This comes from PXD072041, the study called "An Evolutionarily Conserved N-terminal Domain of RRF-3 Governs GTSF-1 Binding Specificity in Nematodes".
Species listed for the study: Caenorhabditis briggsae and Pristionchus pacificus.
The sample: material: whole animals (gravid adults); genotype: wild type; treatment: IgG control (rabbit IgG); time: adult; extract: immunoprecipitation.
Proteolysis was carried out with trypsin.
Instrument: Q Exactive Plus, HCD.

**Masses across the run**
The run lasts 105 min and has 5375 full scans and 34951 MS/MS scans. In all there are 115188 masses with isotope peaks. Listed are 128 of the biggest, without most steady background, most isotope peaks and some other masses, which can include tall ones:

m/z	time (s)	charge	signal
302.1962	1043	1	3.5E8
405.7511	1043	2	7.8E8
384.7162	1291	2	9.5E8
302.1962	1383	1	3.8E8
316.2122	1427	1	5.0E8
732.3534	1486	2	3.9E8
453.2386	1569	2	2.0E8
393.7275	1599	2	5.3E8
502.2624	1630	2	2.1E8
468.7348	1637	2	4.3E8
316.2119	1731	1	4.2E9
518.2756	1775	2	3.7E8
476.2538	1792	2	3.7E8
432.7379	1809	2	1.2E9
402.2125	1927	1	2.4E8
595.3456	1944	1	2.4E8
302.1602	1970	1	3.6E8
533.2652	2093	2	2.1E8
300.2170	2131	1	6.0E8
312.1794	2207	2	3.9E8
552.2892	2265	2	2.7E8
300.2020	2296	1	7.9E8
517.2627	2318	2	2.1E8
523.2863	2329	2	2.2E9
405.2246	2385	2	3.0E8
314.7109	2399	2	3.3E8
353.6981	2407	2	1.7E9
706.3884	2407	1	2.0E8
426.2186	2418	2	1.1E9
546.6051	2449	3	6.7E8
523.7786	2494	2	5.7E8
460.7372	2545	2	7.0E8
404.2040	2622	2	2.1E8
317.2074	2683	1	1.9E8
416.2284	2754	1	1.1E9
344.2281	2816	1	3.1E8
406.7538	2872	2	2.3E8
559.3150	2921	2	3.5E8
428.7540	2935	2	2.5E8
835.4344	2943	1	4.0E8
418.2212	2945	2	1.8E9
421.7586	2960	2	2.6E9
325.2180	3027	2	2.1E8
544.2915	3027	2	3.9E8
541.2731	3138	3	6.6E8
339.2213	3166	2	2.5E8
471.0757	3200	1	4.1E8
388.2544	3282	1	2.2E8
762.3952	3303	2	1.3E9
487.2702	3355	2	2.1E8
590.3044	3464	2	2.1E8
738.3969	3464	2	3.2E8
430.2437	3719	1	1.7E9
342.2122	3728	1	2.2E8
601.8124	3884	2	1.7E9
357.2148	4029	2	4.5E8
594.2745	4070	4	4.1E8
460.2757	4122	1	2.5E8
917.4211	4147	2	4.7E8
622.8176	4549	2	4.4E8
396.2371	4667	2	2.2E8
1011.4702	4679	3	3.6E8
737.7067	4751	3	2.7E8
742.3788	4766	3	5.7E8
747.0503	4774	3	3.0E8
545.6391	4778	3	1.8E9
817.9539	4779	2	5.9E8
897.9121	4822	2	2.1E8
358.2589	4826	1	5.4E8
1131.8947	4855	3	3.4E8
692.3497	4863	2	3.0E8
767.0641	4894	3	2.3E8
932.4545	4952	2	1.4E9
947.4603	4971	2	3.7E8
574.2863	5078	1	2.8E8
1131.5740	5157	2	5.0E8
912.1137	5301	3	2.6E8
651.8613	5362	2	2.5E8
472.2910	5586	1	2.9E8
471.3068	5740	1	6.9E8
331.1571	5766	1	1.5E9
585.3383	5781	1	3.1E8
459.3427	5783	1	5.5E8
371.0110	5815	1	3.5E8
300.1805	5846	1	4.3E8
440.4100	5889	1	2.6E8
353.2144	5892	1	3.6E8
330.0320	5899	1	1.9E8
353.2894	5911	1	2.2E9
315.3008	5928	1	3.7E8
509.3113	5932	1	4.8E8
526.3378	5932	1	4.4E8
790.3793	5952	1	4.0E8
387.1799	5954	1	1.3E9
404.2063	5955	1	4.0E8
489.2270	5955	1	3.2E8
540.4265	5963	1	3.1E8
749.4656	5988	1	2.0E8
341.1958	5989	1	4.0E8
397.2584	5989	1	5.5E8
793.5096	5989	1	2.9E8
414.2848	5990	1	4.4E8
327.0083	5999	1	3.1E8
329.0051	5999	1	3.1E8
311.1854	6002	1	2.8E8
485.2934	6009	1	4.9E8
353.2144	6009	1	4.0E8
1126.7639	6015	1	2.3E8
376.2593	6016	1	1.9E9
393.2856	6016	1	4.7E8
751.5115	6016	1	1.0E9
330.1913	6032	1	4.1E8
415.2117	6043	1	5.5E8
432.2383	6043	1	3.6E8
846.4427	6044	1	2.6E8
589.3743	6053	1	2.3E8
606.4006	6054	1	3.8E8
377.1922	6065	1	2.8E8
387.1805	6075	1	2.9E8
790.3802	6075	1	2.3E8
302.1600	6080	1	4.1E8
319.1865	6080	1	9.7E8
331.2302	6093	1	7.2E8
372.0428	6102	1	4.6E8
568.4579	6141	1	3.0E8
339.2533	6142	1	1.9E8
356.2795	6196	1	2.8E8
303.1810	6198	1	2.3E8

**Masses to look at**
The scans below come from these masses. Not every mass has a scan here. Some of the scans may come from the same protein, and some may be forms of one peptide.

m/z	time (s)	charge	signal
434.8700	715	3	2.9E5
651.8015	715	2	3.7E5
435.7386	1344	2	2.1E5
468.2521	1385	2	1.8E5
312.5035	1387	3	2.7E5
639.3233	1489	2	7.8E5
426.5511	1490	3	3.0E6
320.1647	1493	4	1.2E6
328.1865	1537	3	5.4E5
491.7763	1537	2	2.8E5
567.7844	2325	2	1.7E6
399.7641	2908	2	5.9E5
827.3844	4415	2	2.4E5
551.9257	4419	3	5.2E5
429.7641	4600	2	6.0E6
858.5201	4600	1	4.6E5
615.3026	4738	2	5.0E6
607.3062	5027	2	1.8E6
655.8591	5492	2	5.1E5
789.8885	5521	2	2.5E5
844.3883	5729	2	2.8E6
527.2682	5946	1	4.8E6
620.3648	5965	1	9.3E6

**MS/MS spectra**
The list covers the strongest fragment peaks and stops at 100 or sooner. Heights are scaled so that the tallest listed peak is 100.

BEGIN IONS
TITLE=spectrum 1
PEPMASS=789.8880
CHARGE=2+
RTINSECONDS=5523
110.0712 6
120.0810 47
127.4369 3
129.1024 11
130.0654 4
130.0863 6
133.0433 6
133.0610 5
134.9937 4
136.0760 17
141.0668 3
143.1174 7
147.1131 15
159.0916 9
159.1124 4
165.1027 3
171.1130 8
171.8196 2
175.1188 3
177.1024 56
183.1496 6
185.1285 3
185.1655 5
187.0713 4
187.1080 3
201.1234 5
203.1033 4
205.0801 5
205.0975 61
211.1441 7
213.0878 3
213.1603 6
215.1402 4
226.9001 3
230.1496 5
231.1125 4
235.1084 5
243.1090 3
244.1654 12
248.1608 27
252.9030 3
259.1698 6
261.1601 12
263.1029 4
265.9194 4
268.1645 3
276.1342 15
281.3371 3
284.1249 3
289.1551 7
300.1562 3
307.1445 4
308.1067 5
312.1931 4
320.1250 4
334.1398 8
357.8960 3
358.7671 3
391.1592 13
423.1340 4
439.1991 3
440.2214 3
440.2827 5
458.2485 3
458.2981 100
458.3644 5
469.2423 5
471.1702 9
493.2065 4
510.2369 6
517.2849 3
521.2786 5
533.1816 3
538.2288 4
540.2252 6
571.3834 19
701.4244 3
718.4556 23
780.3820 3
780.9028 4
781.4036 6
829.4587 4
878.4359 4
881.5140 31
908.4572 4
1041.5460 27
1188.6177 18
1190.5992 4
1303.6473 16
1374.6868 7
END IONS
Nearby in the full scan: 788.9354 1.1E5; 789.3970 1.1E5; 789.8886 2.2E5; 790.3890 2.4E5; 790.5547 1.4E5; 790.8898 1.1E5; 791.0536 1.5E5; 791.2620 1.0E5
Fragment assignments:
- imm F, 120.0810
- y1-H2O+, 129.1024
- y1-NH3+, 130.0863
- imm C(cam), 133.0433
- imm Y, 136.0760
- y1+, 147.1131
- a2+, 177.1024
- LP-CO internal, 183.1496
- AD internal, 187.0713
- b2+, 205.0975
- LP internal, 211.1441
- IT internal, 215.1402
- y2-H2O+, 230.1496
- DF-CO internal, 235.1084
- y2+, 248.1608
- FL internal, 261.1601
- DF internal, 263.1029
- b3+, 276.1342
- FC(cam) internal, 308.1067
- PIT internal, 312.1931
- FAD internal, 334.1398
- b4+, 391.1592
- DFC(cam) internal, 423.1340
- y4-H2O+, 440.2827
- y4+, 458.2981
- FC(cam)Y internal, 471.1702
- a5+, 510.2369
- y8++, 521.2786
- b5+, 538.2288
- y5+, 571.3834
- y6-NH3+, 701.4244
- y6+, 718.4556
- y7+, 881.5140
- y8+, 1041.5460
- y9+, 1188.6177
- y10+, 1303.6473
- y11+, 1374.6868
Top hit: GFADFC(cam)YFLPITK (almost certain)
From: Aspartate carbamoyltransferase (WBGene00094702, A0A2A6BUK4, Pristionchus pacificus)

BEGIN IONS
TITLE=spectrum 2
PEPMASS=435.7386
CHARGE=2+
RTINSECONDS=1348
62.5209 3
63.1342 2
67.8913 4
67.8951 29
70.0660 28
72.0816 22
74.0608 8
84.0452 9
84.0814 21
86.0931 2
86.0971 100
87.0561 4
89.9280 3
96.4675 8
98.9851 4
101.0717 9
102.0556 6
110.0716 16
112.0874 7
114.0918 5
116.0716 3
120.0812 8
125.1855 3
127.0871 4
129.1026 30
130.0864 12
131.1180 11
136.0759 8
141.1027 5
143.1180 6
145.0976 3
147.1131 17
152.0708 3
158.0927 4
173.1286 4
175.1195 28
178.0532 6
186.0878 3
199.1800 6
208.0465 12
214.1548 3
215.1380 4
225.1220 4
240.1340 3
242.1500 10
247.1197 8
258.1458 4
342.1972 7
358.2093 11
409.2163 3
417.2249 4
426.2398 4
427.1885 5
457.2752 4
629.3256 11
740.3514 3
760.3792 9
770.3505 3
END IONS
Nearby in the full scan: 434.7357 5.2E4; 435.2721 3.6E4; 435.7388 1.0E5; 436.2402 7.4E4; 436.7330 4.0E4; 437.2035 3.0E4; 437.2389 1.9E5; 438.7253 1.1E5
Fragment assignments:
- imm P, 70.0660
- imm V, 72.0816
- imm Q-NH3, 84.0452
- imm K-NH3, 84.0814
- imm L/I, 86.0971
- imm N, 87.0561
- imm Q, 101.0717
- y1-H2O+, 129.1026
- y1-NH3+, 130.0864
- y1+, 147.1131
- a2+, 214.1548
- b2-NH3+, 225.1220
- b2+, 242.1500
- y3+, 358.2093
- y4+, 457.2752
- y6+, 629.3256
- y7-NH3+, 740.3514
Top hit: LQGDVPNK (about even)
From: Rap-GAP domain-containing protein (WBGene00306056, A0A8R1Z3W2, Pristionchus pacificus), if the peptide is right

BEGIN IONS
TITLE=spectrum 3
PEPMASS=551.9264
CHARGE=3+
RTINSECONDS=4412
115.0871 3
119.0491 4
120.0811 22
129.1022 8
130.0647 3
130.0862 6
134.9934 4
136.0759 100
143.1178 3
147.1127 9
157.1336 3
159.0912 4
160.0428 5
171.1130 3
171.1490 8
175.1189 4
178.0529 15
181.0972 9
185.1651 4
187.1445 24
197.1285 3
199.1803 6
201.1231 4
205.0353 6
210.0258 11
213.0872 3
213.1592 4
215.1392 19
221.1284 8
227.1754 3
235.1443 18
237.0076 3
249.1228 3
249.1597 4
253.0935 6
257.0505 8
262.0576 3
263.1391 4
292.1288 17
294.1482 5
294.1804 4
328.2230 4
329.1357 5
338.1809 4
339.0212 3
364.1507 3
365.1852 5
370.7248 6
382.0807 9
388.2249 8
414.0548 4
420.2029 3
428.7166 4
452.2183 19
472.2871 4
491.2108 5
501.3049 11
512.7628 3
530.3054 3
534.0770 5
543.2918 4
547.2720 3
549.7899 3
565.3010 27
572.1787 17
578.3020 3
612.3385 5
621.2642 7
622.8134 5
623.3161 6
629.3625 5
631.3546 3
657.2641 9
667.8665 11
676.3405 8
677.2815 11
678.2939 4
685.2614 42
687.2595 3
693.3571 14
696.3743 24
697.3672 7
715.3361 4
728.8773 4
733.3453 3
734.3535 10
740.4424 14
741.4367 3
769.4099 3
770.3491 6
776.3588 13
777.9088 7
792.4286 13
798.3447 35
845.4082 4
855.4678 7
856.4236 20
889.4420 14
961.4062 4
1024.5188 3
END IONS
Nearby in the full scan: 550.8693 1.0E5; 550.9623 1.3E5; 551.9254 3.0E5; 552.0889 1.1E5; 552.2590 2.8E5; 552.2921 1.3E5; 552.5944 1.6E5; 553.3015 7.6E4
Fragment assignments:
- y1-H2O+, 129.1022
- y1-NH3+, 130.0862
- imm Y, 136.0759
- y1+, 147.1127
- b2+, 253.0935
- y2+, 294.1482
- y6-H2O++, 338.1809
- y3+, 365.1852
- y7-NH3++, 420.2029
- y7++, 428.7166
- y4+, 452.2183
- y5-CH4SO+, 501.3049
- y5+, 565.3010
- b5+, 572.1787
- b6-CH4SO+, 621.2642
- y6-CH4SO+, 629.3625
- a6+, 657.2641
- b6+, 685.2614
- y6+, 693.3571
- a7+, 770.3491
- y7-CH4SO+, 792.4286
- b7+, 798.3447
- y7+, 856.4236
- b8+, 961.4062
Top hit: DHM(ox)GDLIYQLSAM(ox)K (almost certain)
From: H(+)-transporting two-sector ATPase (WBGene00113083, A0A2A6B2L3, Pristionchus pacificus)

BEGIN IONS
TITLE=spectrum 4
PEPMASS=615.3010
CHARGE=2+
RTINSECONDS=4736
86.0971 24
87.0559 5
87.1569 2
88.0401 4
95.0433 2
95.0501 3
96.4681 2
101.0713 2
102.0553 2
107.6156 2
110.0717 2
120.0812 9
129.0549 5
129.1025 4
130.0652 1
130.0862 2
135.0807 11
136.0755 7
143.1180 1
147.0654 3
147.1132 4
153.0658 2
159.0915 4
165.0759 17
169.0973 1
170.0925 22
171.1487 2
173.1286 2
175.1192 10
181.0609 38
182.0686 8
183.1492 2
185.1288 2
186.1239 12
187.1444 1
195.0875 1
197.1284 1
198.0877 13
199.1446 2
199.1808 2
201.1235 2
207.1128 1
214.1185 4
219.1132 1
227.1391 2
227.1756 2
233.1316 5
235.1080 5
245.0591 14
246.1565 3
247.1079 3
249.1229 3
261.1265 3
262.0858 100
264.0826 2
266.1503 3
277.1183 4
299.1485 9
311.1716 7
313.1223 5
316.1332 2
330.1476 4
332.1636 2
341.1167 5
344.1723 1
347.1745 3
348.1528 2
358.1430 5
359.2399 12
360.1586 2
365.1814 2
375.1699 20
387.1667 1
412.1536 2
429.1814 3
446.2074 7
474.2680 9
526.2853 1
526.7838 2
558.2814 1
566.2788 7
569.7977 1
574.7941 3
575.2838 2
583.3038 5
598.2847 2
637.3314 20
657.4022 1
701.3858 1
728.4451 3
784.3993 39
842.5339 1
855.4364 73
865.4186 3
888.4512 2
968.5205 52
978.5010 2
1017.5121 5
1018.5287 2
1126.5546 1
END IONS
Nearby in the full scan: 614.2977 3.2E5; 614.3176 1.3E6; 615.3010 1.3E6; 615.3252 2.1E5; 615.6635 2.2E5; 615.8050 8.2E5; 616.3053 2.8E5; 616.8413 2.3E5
Fragment assignments:
- imm L/I, 86.0971
- a1+, 87.0559
- imm D, 88.0401
- imm F, 120.0812
- imm Y, 136.0755
- y1+, 175.1192
- IA internal, 185.1288
- b2-CH4SO+, 198.0877
- AF internal, 219.1132
- M(ox)I-CO internal, 233.1316
- b2-NH3+, 245.0591
- y2+, 246.1565
- M(ox)I internal, 261.1265
- b2+, 262.0858
- b3-CH4SO+, 311.1716
- M(ox)IA internal, 332.1636
- a3+, 347.1745
- b3-NH3+, 358.1430
- y3+, 359.2399
- b3+, 375.1699
- b4-NH3+, 429.1814
- b4+, 446.2074
- y4+, 474.2680
- y9-CH4SO++, 526.2853
- y9-CH4SO++ isotope, 526.7838
- y9++, 558.2814
- prec-CH4SO++, 583.3038
- y5+, 637.3314
- y6+, 784.3993
- y7+, 855.4364
- y8+, 968.5205
Top hit: NM(ox)IAFYDLAR (almost certain)
From: H(+)-transporting two-sector ATPase (WBGene00113083, A0A2A6B2L3, Pristionchus pacificus)

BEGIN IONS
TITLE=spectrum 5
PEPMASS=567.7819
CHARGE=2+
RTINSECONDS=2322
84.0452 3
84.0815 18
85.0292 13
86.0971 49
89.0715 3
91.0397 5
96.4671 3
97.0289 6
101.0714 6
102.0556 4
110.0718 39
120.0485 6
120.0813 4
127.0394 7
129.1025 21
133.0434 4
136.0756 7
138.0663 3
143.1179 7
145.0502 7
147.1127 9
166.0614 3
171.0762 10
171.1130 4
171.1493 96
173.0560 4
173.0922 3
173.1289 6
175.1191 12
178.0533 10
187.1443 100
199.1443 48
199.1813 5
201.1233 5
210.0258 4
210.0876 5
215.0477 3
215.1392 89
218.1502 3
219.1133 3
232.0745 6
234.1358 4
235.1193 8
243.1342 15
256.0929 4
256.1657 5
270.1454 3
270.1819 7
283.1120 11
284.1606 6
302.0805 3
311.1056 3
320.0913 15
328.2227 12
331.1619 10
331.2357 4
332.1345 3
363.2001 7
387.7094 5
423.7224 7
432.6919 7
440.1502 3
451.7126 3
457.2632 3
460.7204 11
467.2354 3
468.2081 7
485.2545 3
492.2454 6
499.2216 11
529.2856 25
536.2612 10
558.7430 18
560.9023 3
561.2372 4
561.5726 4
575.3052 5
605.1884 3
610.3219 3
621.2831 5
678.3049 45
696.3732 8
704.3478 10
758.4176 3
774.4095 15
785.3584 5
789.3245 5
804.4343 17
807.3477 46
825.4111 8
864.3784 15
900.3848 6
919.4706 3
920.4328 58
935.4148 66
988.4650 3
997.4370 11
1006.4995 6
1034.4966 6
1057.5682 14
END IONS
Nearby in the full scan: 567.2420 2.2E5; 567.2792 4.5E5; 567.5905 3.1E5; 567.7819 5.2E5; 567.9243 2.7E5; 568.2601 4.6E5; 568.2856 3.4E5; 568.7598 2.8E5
Fragment assignments:
- imm E-H2O, 84.0452
- imm K-NH3, 84.0815
- imm L/I, 86.0971
- imm E, 102.0556
- y1-H2O+, 129.1025
- imm C(cam), 133.0434
- y1+, 147.1127
- a2+, 171.1493
- b2+, 199.1443
- y2-NH3+, 201.1233
- y2+, 218.1502
- b3+, 270.1819
- y3+, 331.2357
- y7++, 432.6919
- y8++, 468.2081
- y5+, 575.3052
- y6+, 704.3478
- y7+, 864.3784
- y8+, 935.4148
Top hit: VVAC(cam)EEDLAK via the M+1 peak (almost certain)
From: Aspartate carbamoyltransferase (WBGene00094702, A0A2A6BUK4, Pristionchus pacificus)

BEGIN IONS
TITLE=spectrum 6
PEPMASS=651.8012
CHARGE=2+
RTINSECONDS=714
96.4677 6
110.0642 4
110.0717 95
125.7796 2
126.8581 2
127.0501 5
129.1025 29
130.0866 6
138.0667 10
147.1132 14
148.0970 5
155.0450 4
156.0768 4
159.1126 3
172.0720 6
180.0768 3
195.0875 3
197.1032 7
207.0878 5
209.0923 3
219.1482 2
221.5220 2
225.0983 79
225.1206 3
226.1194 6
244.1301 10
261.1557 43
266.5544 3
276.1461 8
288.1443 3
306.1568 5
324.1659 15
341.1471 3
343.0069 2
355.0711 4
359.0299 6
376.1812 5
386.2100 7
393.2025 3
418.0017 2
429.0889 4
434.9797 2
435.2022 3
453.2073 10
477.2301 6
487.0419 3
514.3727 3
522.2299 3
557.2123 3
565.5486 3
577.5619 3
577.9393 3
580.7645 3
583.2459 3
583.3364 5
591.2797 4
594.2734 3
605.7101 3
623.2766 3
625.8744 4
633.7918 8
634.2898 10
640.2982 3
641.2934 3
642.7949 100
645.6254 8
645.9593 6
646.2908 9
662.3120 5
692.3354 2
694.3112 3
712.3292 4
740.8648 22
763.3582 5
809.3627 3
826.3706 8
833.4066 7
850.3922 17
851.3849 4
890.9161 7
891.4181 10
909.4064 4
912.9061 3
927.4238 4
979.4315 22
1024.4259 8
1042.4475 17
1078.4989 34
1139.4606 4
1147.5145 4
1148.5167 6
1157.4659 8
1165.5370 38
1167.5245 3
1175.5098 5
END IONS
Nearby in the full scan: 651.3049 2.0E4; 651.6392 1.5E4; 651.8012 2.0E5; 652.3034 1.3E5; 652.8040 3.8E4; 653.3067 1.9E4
Fragment assignments:
- imm H, 110.0717
- y1-H2O+, 129.1025
- y1-NH3+, 130.0866
- y1+, 147.1132
- a2+, 197.1032
- b2-H2O+, 207.0878
- b2+, 225.0983
- y2-NH3+, 244.1301
- y2+, 261.1557
- b3-H2O+, 306.1568
- b3+, 324.1659
- y3+, 376.1812
- b4-H2O+, 435.2022
- b4+, 453.2073
- y4+, 477.2301
- b5-H2O+, 522.2299
- y5+, 591.2797
- b6-H2O+, 623.2766
- b6+, 641.2934
- prec-H2O++, 642.7949
- y6+, 662.3120
- b7-H2O+, 694.3112
- b7+, 712.3292
- y7+, 763.3582
- b8+, 826.3706
- y8+, 850.3922
- b9-H2O+, 909.4064
- b9+, 927.4238
- y9+, 979.4315
- b10-H2O+, 1024.4259
- b10+, 1042.4475
- y10+, 1078.4989
- b11-NH3+, 1139.4606
- y11-H2O+, 1147.5145
- y11-NH3+, 1148.5167
- y11+, 1165.5370
Top hit: HSVESTANTDNK (almost certain)
From: H(+)-transporting two-sector ATPase (WBGene00113083, A0A2A6B2L3, Pristionchus pacificus)

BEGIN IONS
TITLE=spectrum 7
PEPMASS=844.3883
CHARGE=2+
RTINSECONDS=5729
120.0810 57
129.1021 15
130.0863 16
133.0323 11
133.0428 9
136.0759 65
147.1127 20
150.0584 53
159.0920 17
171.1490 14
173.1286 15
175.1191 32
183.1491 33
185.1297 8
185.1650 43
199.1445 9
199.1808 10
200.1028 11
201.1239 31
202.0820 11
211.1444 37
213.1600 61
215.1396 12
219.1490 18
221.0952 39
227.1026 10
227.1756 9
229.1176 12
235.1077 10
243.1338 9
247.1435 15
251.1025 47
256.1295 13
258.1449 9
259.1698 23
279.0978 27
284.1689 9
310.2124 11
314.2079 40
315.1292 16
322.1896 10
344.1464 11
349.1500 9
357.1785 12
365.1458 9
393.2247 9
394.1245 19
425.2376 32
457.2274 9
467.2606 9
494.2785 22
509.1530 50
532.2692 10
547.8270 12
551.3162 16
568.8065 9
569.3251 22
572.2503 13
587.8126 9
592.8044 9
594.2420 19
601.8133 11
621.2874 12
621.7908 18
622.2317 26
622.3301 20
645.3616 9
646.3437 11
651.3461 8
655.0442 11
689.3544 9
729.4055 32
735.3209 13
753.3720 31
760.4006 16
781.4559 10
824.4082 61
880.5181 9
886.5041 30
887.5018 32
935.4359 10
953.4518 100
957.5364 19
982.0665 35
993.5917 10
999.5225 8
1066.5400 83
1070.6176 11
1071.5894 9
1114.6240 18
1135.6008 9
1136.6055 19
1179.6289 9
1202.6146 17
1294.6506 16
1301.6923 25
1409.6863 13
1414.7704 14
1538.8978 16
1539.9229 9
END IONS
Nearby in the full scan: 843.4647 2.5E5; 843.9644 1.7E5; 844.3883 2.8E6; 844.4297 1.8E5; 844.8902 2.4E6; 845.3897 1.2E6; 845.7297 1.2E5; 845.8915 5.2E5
Fragment assignments:
- imm F, 120.0810
- imm Y, 136.0759
- y1+, 175.1191
- a2+, 251.1025
- b2+, 279.0978
- y2+, 322.1896
- DDL internal, 344.1464
- y3+, 393.2247
- b3+, 394.1245
- DDLL internal, 457.2274
- y4+, 494.2785
- b4+, 509.1530
- a5+, 594.2420
- b5+, 622.2317
- y5+, 622.3301
- b6+, 735.3209
- y6+, 753.3720
- y7+, 824.4082
- y8-H2O+, 935.4359
- y8+, 953.4518
- y9+, 1066.5400
- y10+, 1179.6289
- y11+, 1294.6506
- y12+, 1409.6863
Top hit: DYDDLLEAMQTAFR (almost certain)
From: H(+)-transporting two-sector ATPase (WBGene00113083, A0A2A6B2L3, Pristionchus pacificus)

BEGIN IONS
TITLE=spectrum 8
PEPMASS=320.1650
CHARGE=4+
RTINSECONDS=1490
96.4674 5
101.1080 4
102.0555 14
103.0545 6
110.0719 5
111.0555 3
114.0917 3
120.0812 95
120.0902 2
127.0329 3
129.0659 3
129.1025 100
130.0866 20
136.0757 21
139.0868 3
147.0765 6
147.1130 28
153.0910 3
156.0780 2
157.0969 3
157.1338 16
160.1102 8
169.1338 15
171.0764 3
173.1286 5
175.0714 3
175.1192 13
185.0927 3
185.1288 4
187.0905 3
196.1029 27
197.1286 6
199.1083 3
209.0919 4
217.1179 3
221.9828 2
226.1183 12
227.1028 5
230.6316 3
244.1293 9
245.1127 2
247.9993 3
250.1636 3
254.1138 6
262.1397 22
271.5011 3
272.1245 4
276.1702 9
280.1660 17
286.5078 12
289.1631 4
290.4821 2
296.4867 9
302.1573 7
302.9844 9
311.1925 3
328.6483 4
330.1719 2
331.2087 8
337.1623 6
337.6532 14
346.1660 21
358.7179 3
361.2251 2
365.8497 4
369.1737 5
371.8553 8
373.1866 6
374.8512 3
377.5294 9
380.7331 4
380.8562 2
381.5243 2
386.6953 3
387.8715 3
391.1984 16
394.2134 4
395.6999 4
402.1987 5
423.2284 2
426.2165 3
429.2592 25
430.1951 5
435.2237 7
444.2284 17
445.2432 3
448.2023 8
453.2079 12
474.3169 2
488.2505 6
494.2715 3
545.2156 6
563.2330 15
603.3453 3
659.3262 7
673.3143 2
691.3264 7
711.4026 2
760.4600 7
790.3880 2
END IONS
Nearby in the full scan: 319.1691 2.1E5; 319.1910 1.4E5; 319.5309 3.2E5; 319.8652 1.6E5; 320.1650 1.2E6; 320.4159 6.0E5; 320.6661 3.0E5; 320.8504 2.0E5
Fragment assignments:
- imm K, 101.1080
- imm E, 102.0555
- imm F, 120.0812
- y1-H2O+, 129.1025
- y1-NH3+, 130.0866
- y1+, 147.1130
- PV-CO internal, 169.1338
- y3-H2O++, 187.0905
- b3++, 196.1029
- PV internal, 197.1286
- y2-H2O+, 244.1293
- y2-NH3+, 245.1127
- y2+, 262.1397
- b2+, 276.1702
- b8+++, 296.4867
- y6-H2O++, 337.1623
- y6-NH3++, 337.6532
- y6++, 346.1660
- b3-H2O+, 373.1866
- y10+++, 377.5294
- y7-H2O++, 386.6953
- b3+, 391.1984
- y7++, 395.6999
- y4-H2O+, 430.1951
- b8-H2O++, 435.2237
- b8++, 444.2284
- y4+, 448.2023
- b4+, 488.2505
- y5-H2O+, 545.2156
- y5+, 563.2330
- y6-H2O+, 673.3143
- y6+, 691.3264
- y7+, 790.3880
Top hit: FKDPVKDGEDK (almost certain)
From: H(+)-transporting two-sector ATPase (WBGene00113083, A0A2A6B2L3, Pristionchus pacificus)

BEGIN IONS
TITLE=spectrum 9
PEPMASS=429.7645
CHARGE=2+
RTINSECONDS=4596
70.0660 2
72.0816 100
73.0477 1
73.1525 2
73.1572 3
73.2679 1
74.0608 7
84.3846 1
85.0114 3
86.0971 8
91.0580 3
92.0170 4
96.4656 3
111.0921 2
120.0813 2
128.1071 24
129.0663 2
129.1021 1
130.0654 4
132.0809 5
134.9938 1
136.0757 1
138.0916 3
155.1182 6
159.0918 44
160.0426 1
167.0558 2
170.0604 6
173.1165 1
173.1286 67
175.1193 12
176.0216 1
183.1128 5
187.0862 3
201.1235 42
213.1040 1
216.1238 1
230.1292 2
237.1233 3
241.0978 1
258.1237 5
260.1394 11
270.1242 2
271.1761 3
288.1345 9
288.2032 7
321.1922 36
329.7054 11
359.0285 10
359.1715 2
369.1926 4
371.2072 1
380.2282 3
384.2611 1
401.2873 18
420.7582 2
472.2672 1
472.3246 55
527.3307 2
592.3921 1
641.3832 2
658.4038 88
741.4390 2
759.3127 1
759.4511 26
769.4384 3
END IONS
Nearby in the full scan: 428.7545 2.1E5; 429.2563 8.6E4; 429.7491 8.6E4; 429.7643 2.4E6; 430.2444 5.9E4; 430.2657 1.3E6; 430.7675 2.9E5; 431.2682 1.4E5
Fragment assignments:
- imm V, 72.0816
- imm T, 74.0608
- imm L/I, 86.0971
- imm W, 159.0918
- a2+, 173.1286
- y1+, 175.1193
- b2-H2O+, 183.1128
- b2+, 201.1235
- WA-CO internal, 230.1292
- WA internal, 258.1237
- TW-CO internal, 260.1394
- TW-H2O internal, 270.1242
- y2-NH3+, 271.1761
- TW internal, 288.1345
- y2+, 288.2032
- y5-NH3++, 321.1922
- y5++, 329.7054
- TWA internal, 359.1715
- b3-H2O+, 369.1926
- WAI internal, 371.2072
- y6++, 380.2282
- y3-NH3+, 384.2611
- y3+, 401.2873
- prec-H2O++, 420.7582
- y4+, 472.3246
- y5-NH3+, 641.3832
- y5+, 658.4038
- y6-H2O+, 741.4390
- y6+, 759.4511
Top hit: VTWAIIR (almost certain)
From: H(+)-transporting two-sector ATPase (WBGene00113083, A0A2A6B2L3, Pristionchus pacificus)

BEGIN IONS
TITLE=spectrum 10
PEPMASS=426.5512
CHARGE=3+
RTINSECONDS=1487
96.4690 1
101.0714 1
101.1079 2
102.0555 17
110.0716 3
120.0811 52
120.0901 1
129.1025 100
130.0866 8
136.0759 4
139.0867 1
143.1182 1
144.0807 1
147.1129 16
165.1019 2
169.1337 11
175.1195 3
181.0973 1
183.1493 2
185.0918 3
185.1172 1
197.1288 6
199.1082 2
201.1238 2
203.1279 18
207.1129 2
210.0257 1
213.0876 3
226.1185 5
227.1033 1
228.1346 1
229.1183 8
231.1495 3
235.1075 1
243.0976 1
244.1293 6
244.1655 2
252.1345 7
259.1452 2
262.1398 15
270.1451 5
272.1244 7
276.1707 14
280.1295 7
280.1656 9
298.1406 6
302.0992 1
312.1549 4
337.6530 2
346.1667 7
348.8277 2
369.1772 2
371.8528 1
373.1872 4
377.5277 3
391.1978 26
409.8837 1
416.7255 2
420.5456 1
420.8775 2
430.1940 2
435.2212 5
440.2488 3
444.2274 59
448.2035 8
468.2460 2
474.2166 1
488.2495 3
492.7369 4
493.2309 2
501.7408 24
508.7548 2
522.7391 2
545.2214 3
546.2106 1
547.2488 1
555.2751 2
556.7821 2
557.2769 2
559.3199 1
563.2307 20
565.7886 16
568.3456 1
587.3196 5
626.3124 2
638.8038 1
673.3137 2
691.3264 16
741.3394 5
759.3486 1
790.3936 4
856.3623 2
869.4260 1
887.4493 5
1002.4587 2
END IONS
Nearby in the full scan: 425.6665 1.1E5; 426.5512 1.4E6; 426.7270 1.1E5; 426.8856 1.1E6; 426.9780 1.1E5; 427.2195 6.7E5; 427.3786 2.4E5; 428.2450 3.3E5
Same neutral mass as scan 8, at another charge and at about the same time. Recurring here: that scan's y1+, y2+, y4+, y5+, y6+, y6++, y7+ and y10+++.
Fragment assignments:
- imm K, 101.1079
- imm E, 102.0555
- imm F, 120.0811
- y1-H2O+, 129.1025
- y1-NH3+, 130.0866
- y1+, 147.1129
- PV-CO internal, 169.1337
- DP-CO internal, 185.0918
- PV internal, 197.1288
- DP internal, 213.0876
- y2-H2O+, 244.1293
- b2-NH3+, 259.1452
- y2+, 262.1398
- b2+, 276.1707
- DGE internal, 302.0992
- DPV internal, 312.1549
- y6-NH3++, 337.6530
- y6++, 346.1667
- b3-H2O+, 373.1872
- y10+++, 377.5277
- b3+, 391.1978
- prec-H2O+++, 420.5456
- prec-NH3+++, 420.8775
- y4-H2O+, 430.1940
- KDPV internal, 440.2488
- y4+, 448.2035
- b4+, 488.2495
- y9-H2O++, 492.7369
- y9-NH3++, 493.2309
- y9++, 501.7408
- b9++, 508.7548
- y5-H2O+, 545.2214
- y10-H2O++, 556.7821
- y10-NH3++, 557.2769
- a5+, 559.3199
- y5+, 563.2307
- y10++, 565.7886
- b5+, 587.3196
- PVKDGE internal, 626.3124
- y6-H2O+, 673.3137
- y6+, 691.3264
- y7+, 790.3936
Top hit: FKDPVKDGEDK (almost certain)
From: H(+)-transporting two-sector ATPase (WBGene00113083, A0A2A6B2L3, Pristionchus pacificus)

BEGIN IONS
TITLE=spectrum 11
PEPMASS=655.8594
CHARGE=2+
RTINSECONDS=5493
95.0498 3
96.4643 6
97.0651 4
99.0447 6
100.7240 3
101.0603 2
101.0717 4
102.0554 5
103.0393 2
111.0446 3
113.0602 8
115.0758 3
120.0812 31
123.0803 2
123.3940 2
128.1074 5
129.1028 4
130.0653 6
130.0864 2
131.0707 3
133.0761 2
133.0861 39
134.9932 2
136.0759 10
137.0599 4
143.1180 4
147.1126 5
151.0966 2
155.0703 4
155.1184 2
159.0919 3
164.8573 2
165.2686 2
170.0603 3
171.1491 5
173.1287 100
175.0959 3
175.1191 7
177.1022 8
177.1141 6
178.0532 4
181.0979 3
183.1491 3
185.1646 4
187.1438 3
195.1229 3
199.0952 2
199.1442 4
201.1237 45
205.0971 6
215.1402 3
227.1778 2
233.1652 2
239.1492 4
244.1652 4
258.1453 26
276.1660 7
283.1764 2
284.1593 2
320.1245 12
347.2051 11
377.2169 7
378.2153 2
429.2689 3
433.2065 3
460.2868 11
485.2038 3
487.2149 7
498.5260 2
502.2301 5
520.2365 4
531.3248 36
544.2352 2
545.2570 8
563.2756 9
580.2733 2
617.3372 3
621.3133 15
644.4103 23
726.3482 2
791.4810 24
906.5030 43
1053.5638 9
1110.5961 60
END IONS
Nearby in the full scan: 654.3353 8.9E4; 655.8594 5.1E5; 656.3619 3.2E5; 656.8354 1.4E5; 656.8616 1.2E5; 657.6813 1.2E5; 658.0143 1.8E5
Fragment assignments:
- imm F, 120.0812
- a2+, 173.1287
- y1+, 175.1191
- GF-CO internal, 177.1022
- b2+, 201.1237
- GF internal, 205.0971
- b3+, 258.1453
- y2+, 276.1660
- GFD internal, 320.1245
- y3+, 347.2051
- LGFD internal, 433.2065
- y4+, 460.2868
- b5-H2O+, 502.2301
- b5+, 520.2365
- y5+, 531.3248
- y6+, 644.4103
- y7+, 791.4810
- y8+, 906.5030
- y9+, 1053.5638
- y10+, 1110.5961
Top hit: SLGFDFIALATR (almost certain)
From: Aspartate carbamoyltransferase (WBGene00094702, A0A2A6BUK4, Pristionchus pacificus)

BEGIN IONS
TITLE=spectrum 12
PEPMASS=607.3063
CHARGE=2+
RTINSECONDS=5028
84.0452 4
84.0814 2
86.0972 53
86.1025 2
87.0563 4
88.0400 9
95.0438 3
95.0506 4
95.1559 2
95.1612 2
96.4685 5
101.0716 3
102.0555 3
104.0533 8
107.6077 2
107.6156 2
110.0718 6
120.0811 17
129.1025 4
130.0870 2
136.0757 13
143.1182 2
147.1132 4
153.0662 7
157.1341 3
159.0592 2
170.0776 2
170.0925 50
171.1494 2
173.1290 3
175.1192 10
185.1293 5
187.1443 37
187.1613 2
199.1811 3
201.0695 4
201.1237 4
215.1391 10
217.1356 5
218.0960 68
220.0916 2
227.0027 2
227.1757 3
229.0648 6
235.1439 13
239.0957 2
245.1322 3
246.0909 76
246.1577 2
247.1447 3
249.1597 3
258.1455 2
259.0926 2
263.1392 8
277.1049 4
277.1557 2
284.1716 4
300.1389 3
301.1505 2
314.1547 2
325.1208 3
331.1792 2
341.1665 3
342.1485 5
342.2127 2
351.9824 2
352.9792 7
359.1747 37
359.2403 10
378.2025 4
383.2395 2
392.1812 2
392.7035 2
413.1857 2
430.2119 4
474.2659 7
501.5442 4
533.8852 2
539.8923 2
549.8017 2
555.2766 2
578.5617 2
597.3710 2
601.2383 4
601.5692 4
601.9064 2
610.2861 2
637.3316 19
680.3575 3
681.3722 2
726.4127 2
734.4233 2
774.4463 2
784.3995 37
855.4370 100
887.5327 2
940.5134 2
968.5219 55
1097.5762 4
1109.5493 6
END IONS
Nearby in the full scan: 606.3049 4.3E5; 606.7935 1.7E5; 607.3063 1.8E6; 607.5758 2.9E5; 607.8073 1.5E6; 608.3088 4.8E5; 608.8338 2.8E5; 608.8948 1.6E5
Compared with scan 4, this peptide measures about 15.99 Da lighter. Shared peaks include scan 4's y1+, y2+, y3+, y4+, y5+, y6+, y7+ and y8+. Shifted by that mass: scan 4's b2+ to 246.0909, b3+ to 359.1747, b4+ to 430.2119.
Fragment assignments:
- imm L/I, 86.0972
- a1+, 87.0563
- imm D, 88.0400
- imm M, 104.0533
- imm F, 120.0811
- imm Y, 136.0757
- IA-CO internal, 157.1341
- y1+, 175.1192
- IA internal, 185.1293
- MI-CO internal, 217.1356
- a2+, 218.0960
- b2-NH3+, 229.0648
- MI internal, 245.1322
- b2+, 246.0909
- y2+, 246.1577
- a3+, 331.1792
- b3-H2O+, 341.1665
- b3-NH3+, 342.1485
- y3-NH3+, 342.2127
- b3+, 359.1747
- y3+, 359.2403
- YDL internal, 392.1812
- y6++, 392.7035
- b4-NH3+, 413.1857
- b4+, 430.2119
- y4+, 474.2659
- y5+, 637.3316
- y6+, 784.3995
- y7+, 855.4370
- y8+, 968.5219
Top hit: NMIAFYDLAR (almost certain)
From: H(+)-transporting two-sector ATPase (WBGene00113083, A0A2A6B2L3, Pristionchus pacificus)

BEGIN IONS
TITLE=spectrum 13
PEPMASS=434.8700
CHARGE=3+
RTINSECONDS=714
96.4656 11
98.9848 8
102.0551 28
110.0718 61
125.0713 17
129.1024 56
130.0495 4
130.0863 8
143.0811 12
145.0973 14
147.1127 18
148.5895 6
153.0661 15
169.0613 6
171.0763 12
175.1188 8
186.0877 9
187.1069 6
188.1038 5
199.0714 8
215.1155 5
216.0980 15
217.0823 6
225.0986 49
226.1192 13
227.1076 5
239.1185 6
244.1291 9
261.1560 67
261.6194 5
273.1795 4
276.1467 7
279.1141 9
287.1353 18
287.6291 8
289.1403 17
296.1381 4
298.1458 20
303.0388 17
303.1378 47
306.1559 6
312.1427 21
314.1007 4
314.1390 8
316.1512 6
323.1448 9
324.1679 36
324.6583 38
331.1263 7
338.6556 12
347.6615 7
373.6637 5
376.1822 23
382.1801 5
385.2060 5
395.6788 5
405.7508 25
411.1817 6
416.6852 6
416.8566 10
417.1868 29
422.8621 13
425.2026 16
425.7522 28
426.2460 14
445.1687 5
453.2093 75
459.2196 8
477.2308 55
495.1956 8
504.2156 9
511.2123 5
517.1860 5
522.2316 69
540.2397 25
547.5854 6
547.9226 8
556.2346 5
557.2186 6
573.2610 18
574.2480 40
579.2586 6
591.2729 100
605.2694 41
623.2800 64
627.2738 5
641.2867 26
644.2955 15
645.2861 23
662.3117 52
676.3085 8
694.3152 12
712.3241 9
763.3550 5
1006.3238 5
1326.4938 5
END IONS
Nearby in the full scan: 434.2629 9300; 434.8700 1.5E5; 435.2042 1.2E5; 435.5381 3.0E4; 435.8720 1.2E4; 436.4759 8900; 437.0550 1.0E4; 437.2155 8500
The same neutral mass as scan 6, in a different charge state and at about the same time. The peaks in common include scan 6's b7+, y1+, y2+, y3+, y4+, y5+, y6+ and y7+.
Fragment assignments:
- imm E, 102.0551
- imm H, 110.0718
- y1-H2O+, 129.1024
- y1-NH3+, 130.0863
- y1+, 147.1127
- AN internal, 186.0877
- SV internal, 187.1069
- NT-CO internal, 188.1038
- ES-H2O internal, 199.0714
- NT internal, 216.0980
- ES internal, 217.0823
- b2+, 225.0986
- b4++, 227.1076
- y4++, 239.1185
- y2-NH3+, 244.1291
- y2+, 261.1560
- b5-H2O++, 261.6194
- y5-H2O++, 287.1353
- y5-NH3++, 287.6291
- y5++, 296.1381
- b3-H2O+, 306.1559
- b6-H2O++, 312.1427
- SVE internal, 316.1512
- y6-NH3++, 323.1448
- b3+, 324.1679
- NTD internal, 331.1263
- b7-H2O++, 347.6615
- y7-NH3++, 373.6637
- y3+, 376.1822
- y7++, 382.1801
- y8-NH3++, 417.1868
- NTDN internal, 445.1687
- b4+, 453.2093
- y4-H2O+, 459.2196
- y4+, 477.2308
- b5-H2O+, 522.2316
- b5+, 540.2397
- y5-H2O+, 573.2610
- y5-NH3+, 574.2480
- y5+, 591.2729
- b6-H2O+, 623.2800
- b6+, 641.2867
- y6-H2O+, 644.2955
- y6-NH3+, 645.2861
- y6+, 662.3117
- b7-H2O+, 694.3152
- b7+, 712.3241
- y7+, 763.3550
Top hit: HSVESTANTDNK (almost certain)
From: H(+)-transporting two-sector ATPase (WBGene00113083, A0A2A6B2L3, Pristionchus pacificus)

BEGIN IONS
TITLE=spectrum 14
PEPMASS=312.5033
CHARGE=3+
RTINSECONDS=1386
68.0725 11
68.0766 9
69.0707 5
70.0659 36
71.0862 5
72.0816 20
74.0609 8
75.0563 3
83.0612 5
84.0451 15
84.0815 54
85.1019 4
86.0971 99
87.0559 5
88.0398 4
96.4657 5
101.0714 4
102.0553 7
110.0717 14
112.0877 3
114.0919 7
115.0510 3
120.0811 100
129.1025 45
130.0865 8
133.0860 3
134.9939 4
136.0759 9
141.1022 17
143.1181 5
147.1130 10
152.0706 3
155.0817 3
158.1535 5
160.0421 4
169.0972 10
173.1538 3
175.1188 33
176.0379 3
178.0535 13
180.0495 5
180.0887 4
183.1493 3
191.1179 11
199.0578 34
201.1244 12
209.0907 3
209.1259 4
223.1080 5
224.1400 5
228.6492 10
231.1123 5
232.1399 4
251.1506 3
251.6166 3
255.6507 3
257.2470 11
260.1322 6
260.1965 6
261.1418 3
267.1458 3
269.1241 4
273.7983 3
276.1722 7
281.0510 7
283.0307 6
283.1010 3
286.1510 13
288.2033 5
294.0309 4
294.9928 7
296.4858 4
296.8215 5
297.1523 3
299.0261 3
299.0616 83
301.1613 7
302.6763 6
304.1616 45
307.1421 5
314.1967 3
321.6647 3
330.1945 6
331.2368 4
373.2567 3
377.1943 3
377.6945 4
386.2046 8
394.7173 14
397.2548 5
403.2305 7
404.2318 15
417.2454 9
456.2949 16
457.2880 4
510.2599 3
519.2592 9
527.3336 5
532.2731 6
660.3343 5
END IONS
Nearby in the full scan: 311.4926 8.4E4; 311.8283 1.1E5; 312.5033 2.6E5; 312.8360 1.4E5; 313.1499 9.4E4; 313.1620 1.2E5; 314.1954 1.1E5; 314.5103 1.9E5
Fragment assignments:
- imm E-H2O, 84.0451
- imm K-NH3, 84.0815
- imm L/I, 86.0971
- imm D, 88.0398
- imm Q, 101.0714
- imm E, 102.0553
- imm R-NH3, 112.0877
- imm F, 120.0811
- y1+, 175.1188
- y3++, 209.1259
- b4-NH3++, 251.6166
- b4++, 260.1322
- b2+, 276.1722
- y2-H2O+, 286.1510
- y2+, 304.1616
- y5-H2O++, 321.6647
- y6-NH3++, 386.2046
- y6++, 394.7173
- b3+, 404.2318
- y3+, 417.2454
- b4+, 519.2592
- y4+, 532.2731
- y5+, 660.3343
Top hit: FKQDIER (highly likely); FKNELER (less likely)
Another sequence also explains some of the peaks.
From: Aspartate carbamoyltransferase (WBGene00094702, A0A2A6BUK4, Pristionchus pacificus)

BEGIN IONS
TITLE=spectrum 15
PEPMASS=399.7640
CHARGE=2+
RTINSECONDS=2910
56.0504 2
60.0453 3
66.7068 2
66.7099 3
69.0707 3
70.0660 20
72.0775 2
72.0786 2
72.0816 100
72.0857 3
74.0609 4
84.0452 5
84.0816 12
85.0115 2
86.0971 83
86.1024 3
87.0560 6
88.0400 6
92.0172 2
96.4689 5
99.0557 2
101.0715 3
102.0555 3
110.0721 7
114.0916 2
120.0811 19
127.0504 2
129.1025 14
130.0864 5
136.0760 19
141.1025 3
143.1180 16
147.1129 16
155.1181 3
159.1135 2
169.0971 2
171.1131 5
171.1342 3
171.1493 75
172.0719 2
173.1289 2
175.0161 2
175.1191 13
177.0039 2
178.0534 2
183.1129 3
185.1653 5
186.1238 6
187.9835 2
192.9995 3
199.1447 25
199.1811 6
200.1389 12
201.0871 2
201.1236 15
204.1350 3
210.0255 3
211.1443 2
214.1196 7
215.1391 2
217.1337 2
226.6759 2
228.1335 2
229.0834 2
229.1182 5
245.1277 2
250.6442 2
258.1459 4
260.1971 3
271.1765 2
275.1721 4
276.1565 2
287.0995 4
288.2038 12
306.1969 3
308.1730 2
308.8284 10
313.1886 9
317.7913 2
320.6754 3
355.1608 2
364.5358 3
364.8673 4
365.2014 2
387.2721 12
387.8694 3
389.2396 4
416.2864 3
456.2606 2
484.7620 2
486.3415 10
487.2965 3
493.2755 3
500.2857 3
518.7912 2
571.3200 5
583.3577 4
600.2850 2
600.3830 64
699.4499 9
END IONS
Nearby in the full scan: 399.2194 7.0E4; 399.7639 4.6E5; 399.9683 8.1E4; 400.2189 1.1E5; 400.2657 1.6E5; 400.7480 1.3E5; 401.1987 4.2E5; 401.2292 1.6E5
Fragment assignments:
- imm V, 72.0816
- imm L/I, 86.0971
- imm N, 87.0560
- a2+, 171.1493
- y1+, 175.1191
- VN-CO internal, 186.1238
- b2+, 199.1447
- VN internal, 214.1196
- y2-NH3+, 271.1765
- y2+, 288.2038
- b3+, 313.1886
- y3+, 387.2721
- y4+, 486.3415
- y5-NH3+, 583.3577
- y5+, 600.3830
- y6+, 699.4499
Top hit: VVNVVIR (almost certain)
From: Aspartate carbamoyltransferase (WBGene00094702, A0A2A6BUK4, Pristionchus pacificus)

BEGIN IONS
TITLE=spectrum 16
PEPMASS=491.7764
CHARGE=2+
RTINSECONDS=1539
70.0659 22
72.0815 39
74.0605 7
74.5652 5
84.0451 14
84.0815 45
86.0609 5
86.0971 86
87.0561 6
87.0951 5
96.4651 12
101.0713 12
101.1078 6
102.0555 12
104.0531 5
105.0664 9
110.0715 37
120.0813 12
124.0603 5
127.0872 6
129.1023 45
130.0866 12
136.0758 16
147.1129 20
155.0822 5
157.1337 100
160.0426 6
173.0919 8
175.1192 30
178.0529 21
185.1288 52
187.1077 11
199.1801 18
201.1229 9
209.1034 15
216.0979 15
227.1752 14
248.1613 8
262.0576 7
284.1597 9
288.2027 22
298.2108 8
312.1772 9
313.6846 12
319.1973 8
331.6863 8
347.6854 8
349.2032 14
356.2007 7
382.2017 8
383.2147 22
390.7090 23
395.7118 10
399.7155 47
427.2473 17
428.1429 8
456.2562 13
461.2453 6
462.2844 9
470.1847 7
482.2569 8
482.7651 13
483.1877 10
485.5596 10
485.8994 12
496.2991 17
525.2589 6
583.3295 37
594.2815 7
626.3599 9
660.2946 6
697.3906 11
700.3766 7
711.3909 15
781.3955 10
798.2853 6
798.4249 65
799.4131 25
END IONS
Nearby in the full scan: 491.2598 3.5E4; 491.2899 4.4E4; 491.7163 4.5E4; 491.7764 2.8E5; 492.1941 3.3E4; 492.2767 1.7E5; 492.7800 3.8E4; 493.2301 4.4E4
Fragment assignments:
- imm Q-NH3, 84.0451
- imm L/I, 86.0971
- imm Q, 101.0713
- imm H, 110.0715
- a2+, 157.1337
- y1+, 175.1192
- b2+, 185.1288
- LS internal, 201.1229
- AH internal, 209.1034
- SQ internal, 216.0979
- y2+, 312.1772
- y6-NH3++, 347.6854
- y6++, 356.2007
- y3+, 383.2147
- y7-H2O++, 390.7090
- b8-H2O++, 395.7118
- y7++, 399.7155
- y8++, 456.2562
- prec-H2O++, 482.7651
- y4+, 496.2991
- y5+, 583.3295
- y6+, 711.3909
- y7-NH3+, 781.3955
- y7+, 798.4249
Top hit: ALSQSLAHR (almost certain)
From: DNA damage-binding protein 1 (WBGene00098457, A0A2A6CAZ0, Pristionchus pacificus)

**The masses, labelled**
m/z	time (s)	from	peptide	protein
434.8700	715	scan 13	HSVESTANTDNK	H(+)-transporting two-sector ATPase (A0A2A6B2L3)
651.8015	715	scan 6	HSVESTANTDNK	H(+)-transporting two-sector ATPase (A0A2A6B2L3)
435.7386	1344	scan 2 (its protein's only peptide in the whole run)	LQGDVPNK (uncertain)	Rap-GAP domain-containing protein (A0A8R1Z3W2), if the peptide is right (rests on one peptide)
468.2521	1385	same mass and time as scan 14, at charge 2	FKQDIER	Aspartate carbamoyltransferase (A0A2A6BUK4)
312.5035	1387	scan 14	FKQDIER	Aspartate carbamoyltransferase (A0A2A6BUK4)
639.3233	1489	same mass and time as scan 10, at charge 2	FKDPVKDGEDK	H(+)-transporting two-sector ATPase (A0A2A6B2L3)
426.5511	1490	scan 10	FKDPVKDGEDK	H(+)-transporting two-sector ATPase (A0A2A6B2L3)
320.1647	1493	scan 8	FKDPVKDGEDK	H(+)-transporting two-sector ATPase (A0A2A6B2L3)
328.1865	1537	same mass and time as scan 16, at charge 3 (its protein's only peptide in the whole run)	ALSQSLAHR	DNA damage-binding protein 1 (A0A2A6CAZ0) (rests on one peptide)
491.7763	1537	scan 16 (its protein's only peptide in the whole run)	ALSQSLAHR	DNA damage-binding protein 1 (A0A2A6CAZ0) (rests on one peptide)
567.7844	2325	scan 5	VVAC(cam)EEDLAK via the M+1 peak	Aspartate carbamoyltransferase (A0A2A6BUK4)
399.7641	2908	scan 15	VVNVVIR	Aspartate carbamoyltransferase (A0A2A6BUK4)
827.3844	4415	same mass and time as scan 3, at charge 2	DHM(ox)GDLIYQLSAM(ox)K	H(+)-transporting two-sector ATPase (A0A2A6B2L3)
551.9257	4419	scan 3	DHM(ox)GDLIYQLSAM(ox)K	H(+)-transporting two-sector ATPase (A0A2A6B2L3)
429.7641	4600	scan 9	VTWAIIR	H(+)-transporting two-sector ATPase (A0A2A6B2L3)
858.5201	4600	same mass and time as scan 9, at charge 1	VTWAIIR	H(+)-transporting two-sector ATPase (A0A2A6B2L3)
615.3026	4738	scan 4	NM(ox)IAFYDLAR	H(+)-transporting two-sector ATPase (A0A2A6B2L3)
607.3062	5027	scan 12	NMIAFYDLAR	H(+)-transporting two-sector ATPase (A0A2A6B2L3)
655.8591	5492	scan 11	SLGFDFIALATR	Aspartate carbamoyltransferase (A0A2A6BUK4)
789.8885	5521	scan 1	GFADFC(cam)YFLPITK	Aspartate carbamoyltransferase (A0A2A6BUK4)
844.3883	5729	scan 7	DYDDLLEAMQTAFR	H(+)-transporting two-sector ATPase (A0A2A6B2L3)
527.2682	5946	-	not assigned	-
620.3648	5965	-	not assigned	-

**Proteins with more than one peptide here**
- Scans 1, 5, 11, 14 and 15: 5 peptides of Aspartate carbamoyltransferase (WBGene00094702, A0A2A6BUK4, Pristionchus pacificus). These scans cover residues 449-461, 1113-1122, 1242-1253, 1796-1802 and 1934-1940 of its 2241 residues.
- Scans 3, 4, 6, 7, 8, 9, 10, 12 and 13: 6 peptides of H(+)-transporting two-sector ATPase (WBGene00113083, A0A2A6B2L3, Pristionchus pacificus). These scans cover residues 539-592 and 596-609 of its 613 residues.